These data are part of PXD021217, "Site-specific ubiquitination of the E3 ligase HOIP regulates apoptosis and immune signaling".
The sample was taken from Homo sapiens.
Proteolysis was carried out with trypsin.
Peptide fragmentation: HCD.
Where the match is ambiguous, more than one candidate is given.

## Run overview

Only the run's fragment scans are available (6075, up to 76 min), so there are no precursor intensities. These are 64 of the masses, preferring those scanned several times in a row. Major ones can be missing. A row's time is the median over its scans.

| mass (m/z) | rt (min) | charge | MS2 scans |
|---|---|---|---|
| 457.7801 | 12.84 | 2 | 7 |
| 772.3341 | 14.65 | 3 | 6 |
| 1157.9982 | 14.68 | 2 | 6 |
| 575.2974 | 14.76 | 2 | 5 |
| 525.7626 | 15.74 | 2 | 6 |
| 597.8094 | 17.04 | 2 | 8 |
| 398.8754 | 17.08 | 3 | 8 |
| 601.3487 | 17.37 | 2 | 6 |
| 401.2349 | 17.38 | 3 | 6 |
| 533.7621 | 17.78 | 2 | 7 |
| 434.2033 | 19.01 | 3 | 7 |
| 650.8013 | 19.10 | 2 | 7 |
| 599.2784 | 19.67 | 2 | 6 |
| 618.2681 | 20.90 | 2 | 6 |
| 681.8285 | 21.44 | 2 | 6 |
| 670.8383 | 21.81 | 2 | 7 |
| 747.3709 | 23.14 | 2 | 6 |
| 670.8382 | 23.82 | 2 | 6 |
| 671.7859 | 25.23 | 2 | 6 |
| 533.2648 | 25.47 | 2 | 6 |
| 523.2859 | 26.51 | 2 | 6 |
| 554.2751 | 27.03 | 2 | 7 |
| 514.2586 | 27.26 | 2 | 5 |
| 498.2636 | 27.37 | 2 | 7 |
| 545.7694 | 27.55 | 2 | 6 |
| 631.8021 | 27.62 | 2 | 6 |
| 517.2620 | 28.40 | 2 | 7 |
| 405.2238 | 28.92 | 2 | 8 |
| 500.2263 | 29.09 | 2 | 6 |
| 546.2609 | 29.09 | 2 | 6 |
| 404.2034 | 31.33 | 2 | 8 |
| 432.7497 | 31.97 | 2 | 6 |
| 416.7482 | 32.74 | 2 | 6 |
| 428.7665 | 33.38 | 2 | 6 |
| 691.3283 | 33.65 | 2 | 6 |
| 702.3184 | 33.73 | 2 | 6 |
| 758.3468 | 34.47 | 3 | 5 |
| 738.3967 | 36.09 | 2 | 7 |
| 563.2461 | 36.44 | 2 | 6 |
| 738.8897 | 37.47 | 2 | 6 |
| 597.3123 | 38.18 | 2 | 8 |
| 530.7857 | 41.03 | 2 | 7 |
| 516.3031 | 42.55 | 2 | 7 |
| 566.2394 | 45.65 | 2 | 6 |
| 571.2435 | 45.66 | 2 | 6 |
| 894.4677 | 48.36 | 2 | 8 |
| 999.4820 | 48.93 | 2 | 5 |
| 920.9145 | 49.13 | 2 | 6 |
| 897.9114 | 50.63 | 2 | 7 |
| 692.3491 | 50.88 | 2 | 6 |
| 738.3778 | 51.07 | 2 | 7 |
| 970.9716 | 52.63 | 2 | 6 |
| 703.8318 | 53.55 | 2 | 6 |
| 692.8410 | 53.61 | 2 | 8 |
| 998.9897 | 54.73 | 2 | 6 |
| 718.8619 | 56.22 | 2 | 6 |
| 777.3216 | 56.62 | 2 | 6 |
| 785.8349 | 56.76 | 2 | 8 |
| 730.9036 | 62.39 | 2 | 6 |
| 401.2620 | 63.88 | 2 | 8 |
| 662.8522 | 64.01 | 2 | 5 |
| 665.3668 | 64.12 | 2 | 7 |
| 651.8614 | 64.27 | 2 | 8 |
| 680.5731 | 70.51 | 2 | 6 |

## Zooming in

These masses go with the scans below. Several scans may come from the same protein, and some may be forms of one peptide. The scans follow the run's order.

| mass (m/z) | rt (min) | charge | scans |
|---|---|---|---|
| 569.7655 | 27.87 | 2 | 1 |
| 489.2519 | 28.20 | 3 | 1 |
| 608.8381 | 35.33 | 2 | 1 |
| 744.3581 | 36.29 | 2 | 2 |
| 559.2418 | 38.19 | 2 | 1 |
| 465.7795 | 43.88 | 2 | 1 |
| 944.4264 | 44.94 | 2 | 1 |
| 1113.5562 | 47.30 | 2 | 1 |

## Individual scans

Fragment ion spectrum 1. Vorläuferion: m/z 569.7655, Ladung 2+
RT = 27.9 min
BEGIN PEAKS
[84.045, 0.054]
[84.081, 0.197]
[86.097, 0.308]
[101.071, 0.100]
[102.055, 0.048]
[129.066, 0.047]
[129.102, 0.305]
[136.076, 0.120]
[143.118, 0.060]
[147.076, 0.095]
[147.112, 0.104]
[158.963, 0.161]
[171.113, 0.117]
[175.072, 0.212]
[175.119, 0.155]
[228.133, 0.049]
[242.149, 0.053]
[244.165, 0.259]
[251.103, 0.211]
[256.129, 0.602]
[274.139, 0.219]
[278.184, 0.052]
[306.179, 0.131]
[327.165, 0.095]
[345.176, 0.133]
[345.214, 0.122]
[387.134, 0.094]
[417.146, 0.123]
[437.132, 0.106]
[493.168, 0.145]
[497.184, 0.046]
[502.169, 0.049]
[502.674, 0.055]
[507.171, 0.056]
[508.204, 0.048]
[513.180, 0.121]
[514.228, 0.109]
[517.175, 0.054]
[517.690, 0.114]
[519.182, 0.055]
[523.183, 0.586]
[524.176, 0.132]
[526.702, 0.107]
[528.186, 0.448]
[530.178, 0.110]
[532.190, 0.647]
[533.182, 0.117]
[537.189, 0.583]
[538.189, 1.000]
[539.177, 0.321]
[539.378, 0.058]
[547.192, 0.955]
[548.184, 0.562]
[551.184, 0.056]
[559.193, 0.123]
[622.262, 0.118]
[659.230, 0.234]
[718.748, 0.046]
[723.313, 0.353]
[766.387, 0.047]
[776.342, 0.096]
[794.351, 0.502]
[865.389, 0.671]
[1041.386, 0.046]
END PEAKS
Assignment: SSVAATC[+45.9877]QTPK
Probability: 90%
Alternatives: none close
Fragment ions: 84.045 is Imm-Q-NH3 | 84.081 is Imm-K-NH3 | 101.071 is Imm-Q | 129.102 is y1-H2O | 147.076 is a2 | 147.112 is y1 | 175.072 is b2 | 242.149 is internal VAA | 244.165 is y2 | 256.129 is b3-H2O | 274.139 is b3 | 327.165 is b4-H2O | 345.176 is b4 | 345.214 is y3 | 622.262 is y5 | 723.313 is y6 | 776.342 is y7-H2O | 794.351 is y7 | 865.389 is y8

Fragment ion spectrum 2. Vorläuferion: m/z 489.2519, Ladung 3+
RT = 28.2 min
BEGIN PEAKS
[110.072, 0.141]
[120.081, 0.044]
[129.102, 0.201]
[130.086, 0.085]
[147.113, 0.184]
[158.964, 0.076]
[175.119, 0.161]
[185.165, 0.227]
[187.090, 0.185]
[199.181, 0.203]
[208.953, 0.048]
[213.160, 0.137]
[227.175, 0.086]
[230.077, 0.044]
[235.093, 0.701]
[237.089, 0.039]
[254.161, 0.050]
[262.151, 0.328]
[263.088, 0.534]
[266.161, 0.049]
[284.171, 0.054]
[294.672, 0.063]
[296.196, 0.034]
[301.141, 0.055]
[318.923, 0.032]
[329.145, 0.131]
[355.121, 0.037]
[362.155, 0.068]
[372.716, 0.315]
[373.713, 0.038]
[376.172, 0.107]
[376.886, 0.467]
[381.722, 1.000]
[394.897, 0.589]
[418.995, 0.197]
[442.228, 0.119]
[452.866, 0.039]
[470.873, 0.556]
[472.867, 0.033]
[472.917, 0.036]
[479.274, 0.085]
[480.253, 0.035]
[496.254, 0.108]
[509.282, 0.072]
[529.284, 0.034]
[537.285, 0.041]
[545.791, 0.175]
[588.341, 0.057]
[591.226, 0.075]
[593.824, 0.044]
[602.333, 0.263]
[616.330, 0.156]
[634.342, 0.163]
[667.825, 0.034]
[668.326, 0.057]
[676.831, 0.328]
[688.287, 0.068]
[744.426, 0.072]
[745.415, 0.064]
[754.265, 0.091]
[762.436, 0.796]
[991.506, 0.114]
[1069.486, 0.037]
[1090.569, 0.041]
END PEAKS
Assignment: IC[+45.9877]LVNDPRPQHK
Probability: 90%
Alternatives: none close
Fragment ions: 110.072 is Imm-H | 129.102 is y1-H2O | 130.086 is y1-NH3 | 147.113 is y1 | 185.165 is internal LV-CO | 213.160 is internal LV | 230.077 is internal ND | 235.093 is a2 | 254.161 is internal PR | 263.088 is b2 | 266.161 is y2-H2O | 284.171 is y2 | 329.145 is internal VND | 362.155 is internal C[+45.9877]LV | 376.172 is b3 | 381.722 is y6^2 | 442.228 is internal LVND | 479.274 is internal PRPQ | 496.254 is y8^2 | 509.282 is y4 | 545.791 is y9^2 | 593.824 is y10-NH3^2 | 602.333 is y10^2 | 616.330 is internal PRPQH | 667.825 is y11-H2O^2 | 676.831 is y11^2 | 745.415 is y6-NH3 | 762.436 is y6 | 991.506 is y8 | 1090.569 is y9

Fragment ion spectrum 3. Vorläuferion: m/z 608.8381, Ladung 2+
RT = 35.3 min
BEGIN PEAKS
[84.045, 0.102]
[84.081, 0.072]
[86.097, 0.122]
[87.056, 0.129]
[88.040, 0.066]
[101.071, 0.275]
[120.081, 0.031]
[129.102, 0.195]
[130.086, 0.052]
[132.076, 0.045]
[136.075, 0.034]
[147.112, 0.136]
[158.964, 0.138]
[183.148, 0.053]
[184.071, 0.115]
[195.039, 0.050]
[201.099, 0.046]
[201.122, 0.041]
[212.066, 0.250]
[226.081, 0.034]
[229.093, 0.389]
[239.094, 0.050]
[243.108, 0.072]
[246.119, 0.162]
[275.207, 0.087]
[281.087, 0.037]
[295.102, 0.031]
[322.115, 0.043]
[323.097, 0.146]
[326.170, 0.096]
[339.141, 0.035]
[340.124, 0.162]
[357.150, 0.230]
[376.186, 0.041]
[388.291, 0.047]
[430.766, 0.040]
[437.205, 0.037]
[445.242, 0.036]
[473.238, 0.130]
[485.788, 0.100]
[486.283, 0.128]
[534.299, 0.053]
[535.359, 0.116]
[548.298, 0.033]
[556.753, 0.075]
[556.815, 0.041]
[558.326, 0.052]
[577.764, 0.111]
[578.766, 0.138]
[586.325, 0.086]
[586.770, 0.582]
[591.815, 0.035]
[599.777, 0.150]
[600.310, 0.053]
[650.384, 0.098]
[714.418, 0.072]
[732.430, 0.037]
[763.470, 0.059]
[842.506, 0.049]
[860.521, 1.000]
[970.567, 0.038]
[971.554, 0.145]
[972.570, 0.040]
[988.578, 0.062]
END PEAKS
Assignment: NNQPIDFLKK
Probability: 99%
Alternatives: none close
Fragment ions: 84.045 is Imm-Q-NH3 | 84.081 is Imm-K-NH3 | 86.097 is Imm-L/I | 87.056 is a1 | 88.040 is Imm-D | 101.071 is Imm-Q | 120.081 is Imm-F | 129.102 is y1-H2O | 130.086 is y1-NH3 | 147.112 is y1 | 201.099 is a2 | 212.066 is b2-NH3 | 229.093 is b2 | 243.108 is internal NQ | 275.207 is y2 | 326.170 is internal PID | 339.141 is b3-H2O | 340.124 is b3-NH3 | 357.150 is b3 | 376.186 is internal IDF | 388.291 is y3 | 430.766 is y7^2 | 473.238 is internal PIDF | 485.788 is y8-H2O^2 | 486.283 is y8-NH3^2 | 535.359 is y4 | 586.325 is internal PIDFL | 650.384 is y5 | 714.418 is internal PIDFLK | 763.470 is y6 | 842.506 is y7-H2O | 860.521 is y7 | 970.567 is y8-H2O | 971.554 is y8-NH3 | 988.578 is y8

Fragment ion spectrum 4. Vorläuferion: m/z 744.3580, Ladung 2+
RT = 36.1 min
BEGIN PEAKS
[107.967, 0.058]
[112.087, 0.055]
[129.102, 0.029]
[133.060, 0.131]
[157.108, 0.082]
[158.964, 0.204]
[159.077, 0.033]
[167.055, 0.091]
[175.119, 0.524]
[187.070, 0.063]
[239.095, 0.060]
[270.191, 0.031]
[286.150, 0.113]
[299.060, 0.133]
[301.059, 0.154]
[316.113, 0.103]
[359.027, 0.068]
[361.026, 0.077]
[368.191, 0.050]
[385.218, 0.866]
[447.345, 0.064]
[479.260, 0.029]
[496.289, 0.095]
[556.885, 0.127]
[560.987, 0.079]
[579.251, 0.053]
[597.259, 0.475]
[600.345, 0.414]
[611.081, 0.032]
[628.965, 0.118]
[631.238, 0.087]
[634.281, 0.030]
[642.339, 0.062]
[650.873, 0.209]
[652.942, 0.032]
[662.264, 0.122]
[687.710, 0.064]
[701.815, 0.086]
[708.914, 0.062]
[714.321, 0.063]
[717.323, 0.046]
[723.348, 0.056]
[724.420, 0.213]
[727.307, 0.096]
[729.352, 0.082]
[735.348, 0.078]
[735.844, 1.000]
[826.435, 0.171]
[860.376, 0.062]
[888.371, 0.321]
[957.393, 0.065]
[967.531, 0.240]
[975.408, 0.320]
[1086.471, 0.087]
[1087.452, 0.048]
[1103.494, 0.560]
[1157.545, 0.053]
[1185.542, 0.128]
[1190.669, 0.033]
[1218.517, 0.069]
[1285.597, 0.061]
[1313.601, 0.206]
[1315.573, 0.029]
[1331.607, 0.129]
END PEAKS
Assignment: RLDQC[+45.9877]PESPLQR
Probability: 90%
Alternatives: none close
Fragment ions: 112.087 is Imm-R-NH3 | 157.108 is y1-H2O | 175.119 is y1 | 270.191 is b2 | 286.150 is y2-NH3 | 368.191 is b3-NH3 | 385.218 is b3 | 496.289 is y4-NH3 | 600.345 is y5 | 634.281 is a5 | 662.264 is b5 | 735.348 is p-H2O^2 | 735.844 is p-NH3^2 | 826.435 is y7 | 860.376 is a7 | 888.371 is b7 | 957.393 is b8-H2O | 975.408 is b8 | 1086.471 is y9-NH3 | 1103.494 is y9 | 1157.545 is a10 | 1185.542 is b10 | 1218.517 is y10 | 1285.597 is a11 | 1313.601 is b11 | 1331.607 is y11

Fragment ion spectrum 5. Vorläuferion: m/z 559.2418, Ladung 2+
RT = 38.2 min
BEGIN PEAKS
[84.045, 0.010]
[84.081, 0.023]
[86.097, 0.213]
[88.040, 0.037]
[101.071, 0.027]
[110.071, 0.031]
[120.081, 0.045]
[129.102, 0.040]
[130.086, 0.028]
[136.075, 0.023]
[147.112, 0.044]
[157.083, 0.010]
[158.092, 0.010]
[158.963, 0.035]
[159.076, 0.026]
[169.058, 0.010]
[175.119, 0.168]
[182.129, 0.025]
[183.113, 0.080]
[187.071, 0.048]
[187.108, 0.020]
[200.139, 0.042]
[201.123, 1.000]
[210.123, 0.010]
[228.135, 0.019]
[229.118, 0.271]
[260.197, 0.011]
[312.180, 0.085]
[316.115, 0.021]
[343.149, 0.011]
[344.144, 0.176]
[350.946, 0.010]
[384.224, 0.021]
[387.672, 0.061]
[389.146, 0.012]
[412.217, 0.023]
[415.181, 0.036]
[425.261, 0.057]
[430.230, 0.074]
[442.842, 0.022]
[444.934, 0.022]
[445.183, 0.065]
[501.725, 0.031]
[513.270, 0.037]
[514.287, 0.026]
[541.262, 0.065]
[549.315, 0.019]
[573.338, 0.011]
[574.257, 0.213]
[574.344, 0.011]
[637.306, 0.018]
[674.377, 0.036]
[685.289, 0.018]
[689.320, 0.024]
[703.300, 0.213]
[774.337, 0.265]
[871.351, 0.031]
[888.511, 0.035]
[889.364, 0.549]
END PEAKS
Assignment: DLDAEC[+45.9877]LHR
Probability: 90%
Alternatives: none close
Fragment ions: 84.045 is Imm-E-H2O | 86.097 is Imm-L/I | 88.040 is a1 | 110.071 is Imm-H | 158.092 is y1-NH3 | 159.076 is internal DA-CO | 175.119 is y1 | 187.071 is internal DA | 201.123 is a2 | 229.118 is b2 | 312.180 is y2 | 316.115 is internal DAE | 343.149 is y5-H2O^2 | 344.144 is b3 | 387.672 is y6^2 | 415.181 is b4 | 425.261 is y3 | 445.183 is y7^2 | 501.725 is y8^2 | 574.257 is y4 | 685.289 is y5-H2O | 703.300 is y5 | 774.337 is y6 | 871.351 is y7-H2O | 889.364 is y7

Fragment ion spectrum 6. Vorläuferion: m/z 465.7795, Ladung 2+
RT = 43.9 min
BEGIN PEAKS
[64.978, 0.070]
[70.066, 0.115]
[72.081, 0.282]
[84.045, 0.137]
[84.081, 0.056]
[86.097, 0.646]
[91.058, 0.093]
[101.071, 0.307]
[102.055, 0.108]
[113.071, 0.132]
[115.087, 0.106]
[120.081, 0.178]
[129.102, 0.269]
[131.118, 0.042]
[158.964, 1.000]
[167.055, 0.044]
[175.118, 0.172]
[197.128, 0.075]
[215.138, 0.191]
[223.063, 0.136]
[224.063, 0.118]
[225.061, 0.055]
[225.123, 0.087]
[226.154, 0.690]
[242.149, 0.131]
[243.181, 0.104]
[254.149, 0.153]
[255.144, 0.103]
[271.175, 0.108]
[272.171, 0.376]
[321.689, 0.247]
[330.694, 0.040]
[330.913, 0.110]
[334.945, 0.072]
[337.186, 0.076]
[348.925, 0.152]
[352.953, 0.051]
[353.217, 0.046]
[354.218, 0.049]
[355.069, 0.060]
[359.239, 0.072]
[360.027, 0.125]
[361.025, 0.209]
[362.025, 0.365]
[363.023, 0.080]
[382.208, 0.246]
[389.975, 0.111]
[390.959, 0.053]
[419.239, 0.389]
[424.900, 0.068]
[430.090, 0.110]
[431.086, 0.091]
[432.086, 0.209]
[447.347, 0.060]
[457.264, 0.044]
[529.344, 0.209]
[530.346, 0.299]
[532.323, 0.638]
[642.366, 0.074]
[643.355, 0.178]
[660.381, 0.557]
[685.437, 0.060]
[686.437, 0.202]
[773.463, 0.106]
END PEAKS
Assignment: R[Deamidated]LQLFPR
Probability: 90%
Alternatives: none close
Fragment ions: 70.066 is Imm-P | 84.045 is Imm-Q-NH3 | 86.097 is Imm-L/I | 101.071 is Imm-Q | 120.081 is Imm-F | 175.118 is y1 | 243.181 is a2 | 254.149 is b2-NH3 | 255.144 is y2-NH3 | 271.175 is b2 | 272.171 is y2 | 330.694 is y5^2 | 382.208 is b3-NH3 | 419.239 is y3 | 457.264 is p-NH3^2 | 532.323 is y4 | 643.355 is y5-NH3 | 660.381 is y5 | 773.463 is y6

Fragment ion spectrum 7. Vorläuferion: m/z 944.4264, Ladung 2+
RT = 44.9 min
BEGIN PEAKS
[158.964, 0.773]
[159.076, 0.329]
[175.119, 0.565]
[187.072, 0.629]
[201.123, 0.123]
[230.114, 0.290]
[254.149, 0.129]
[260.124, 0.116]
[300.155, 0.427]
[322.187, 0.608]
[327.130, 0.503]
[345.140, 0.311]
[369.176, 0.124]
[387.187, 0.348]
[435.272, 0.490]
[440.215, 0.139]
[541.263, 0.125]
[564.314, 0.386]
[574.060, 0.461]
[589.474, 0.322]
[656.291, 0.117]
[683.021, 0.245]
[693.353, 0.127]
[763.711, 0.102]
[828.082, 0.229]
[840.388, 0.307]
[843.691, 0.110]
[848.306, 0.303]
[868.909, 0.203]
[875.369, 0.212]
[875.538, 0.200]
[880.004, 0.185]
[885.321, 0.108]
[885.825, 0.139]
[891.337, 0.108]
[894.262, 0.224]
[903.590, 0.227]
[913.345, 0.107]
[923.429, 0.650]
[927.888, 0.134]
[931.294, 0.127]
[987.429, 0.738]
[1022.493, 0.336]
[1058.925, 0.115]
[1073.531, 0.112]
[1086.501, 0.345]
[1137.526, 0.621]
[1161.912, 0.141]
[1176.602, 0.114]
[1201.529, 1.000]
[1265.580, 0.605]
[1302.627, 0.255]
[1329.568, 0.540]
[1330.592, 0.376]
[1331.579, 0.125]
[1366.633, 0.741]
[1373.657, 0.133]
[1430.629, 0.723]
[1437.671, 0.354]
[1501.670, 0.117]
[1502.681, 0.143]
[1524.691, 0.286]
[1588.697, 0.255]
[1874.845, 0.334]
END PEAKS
Assignment: GEISATQDVM[Oxidation]M[Oxidation]EEIFR
Probability: 99%
Alternatives: none close
Fragment ions: 159.076 is a2 | 175.119 is y1 | 187.072 is b2 | 201.123 is internal IS | 230.114 is internal TQ | 260.124 is internal SAT | 300.155 is b3 | 322.187 is y2 | 327.130 is internal TQD-H2O | 345.140 is internal TQD | 369.176 is b4-H2O | 387.187 is b4 | 435.272 is y3 | 440.215 is b5-H2O | 541.263 is b6-H2O | 564.314 is y4 | 656.291 is y10-H2O^2 | 693.353 is y5 | 840.388 is y6 | 923.429 is y7-CH4SO | 987.429 is y7 | 1022.493 is y8-CH4SO | 1086.501 is y8 | 1137.526 is y9-CH4SO | 1201.529 is y9 | 1265.580 is y10-CH4SO | 1329.568 is y10 | 1366.633 is y11-CH4SO | 1430.629 is y11 | 1437.671 is y12-CH4SO | 1501.670 is y12 | 1502.681 is y12 13C | 1524.691 is y13-CH4SO | 1588.697 is y13

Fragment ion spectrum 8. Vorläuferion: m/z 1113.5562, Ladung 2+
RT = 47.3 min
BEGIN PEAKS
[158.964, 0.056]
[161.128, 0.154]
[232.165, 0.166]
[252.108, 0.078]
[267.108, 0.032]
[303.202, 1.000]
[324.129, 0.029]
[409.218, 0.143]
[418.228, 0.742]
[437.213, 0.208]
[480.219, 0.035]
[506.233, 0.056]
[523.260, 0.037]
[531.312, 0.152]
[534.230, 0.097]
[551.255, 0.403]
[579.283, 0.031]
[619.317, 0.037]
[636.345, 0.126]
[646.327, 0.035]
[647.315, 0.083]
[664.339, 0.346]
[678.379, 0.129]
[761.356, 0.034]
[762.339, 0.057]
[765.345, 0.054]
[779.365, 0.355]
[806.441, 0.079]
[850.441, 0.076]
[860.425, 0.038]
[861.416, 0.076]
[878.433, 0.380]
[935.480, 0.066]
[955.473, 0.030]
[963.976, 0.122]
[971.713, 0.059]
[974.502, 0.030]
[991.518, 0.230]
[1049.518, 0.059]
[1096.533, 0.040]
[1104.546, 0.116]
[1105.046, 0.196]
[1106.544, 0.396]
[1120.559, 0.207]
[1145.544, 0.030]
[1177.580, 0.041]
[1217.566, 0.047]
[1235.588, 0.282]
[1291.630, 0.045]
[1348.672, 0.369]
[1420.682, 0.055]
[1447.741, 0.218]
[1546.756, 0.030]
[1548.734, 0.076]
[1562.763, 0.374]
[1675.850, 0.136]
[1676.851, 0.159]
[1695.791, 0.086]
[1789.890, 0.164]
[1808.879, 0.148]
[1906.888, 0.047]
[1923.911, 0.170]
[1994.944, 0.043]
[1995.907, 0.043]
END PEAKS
Assignment: LGEHNIEVLEGNEQ[Deamidated]FINAAK
Probability: 15%
Alternatives: LGEHNIEVLEGN[Deamidated]EQFINAAK (10%); LGEHNIEVLEGNEQFIN[Deamidated]AAK (5%)
Fragment ions (best match): 324.129 is internal GEH | 409.218 is a4 | 437.213 is b4 | 523.260 is a5 | 534.230 is b5-NH3 | 551.255 is b5 | 636.345 is a6 | 646.327 is b6-H2O | 647.315 is b6-NH3 | 664.339 is b6 | 955.473 is y17-NH3^2 | 963.976 is y17^2 | 1104.546 is p-H2O^2 | 1105.046 is p-NH3^2 | 1562.763 is y14 | 1675.850 is y15 | 1676.851 is y15 13C | 1789.890 is y16

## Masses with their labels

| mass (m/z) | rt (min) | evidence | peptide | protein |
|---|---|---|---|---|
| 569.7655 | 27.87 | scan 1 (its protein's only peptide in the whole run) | SSVAATC[+45.9877]QTPK | RNASE7 (rests on one peptide) |
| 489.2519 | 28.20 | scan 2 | IC[+45.9877]LVNDPRPQHK | BLMH |
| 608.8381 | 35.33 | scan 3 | NNQPIDFLKK | BLMH |
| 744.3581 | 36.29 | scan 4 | RLDQC[+45.9877]PESPLQR | KPRP (or a close relative), a contaminant |
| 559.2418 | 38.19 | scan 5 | DLDAEC[+45.9877]LHR | KRT80 (or a close relative), a contaminant |
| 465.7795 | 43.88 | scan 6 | R[Deamidated]LQLFPR | KPRP (or a close relative), a contaminant |
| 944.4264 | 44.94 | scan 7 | GEISATQDVM[Oxidation]M[Oxidation]EEIFR | BLMH |
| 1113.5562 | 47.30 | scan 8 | LGEHNIEVLEGNEQ[Deamidated]FINAAK (only a guess) | PRSS1 (or a close relative), if the peptide is right |

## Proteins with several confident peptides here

- Scans 2, 3 and 7: 3 peptides of Bleomycin hydrolase (BLMH, Q13867). These scans cover residues 203-218, 268-279 and 301-310 of its 455 residues.
- Scans 4 and 6: 2 peptides of Keratinocyte proline-rich protein (KPRP, Q5T749), a common contaminant. These scans cover residues 261-267 and 387-398 of its 579 residues.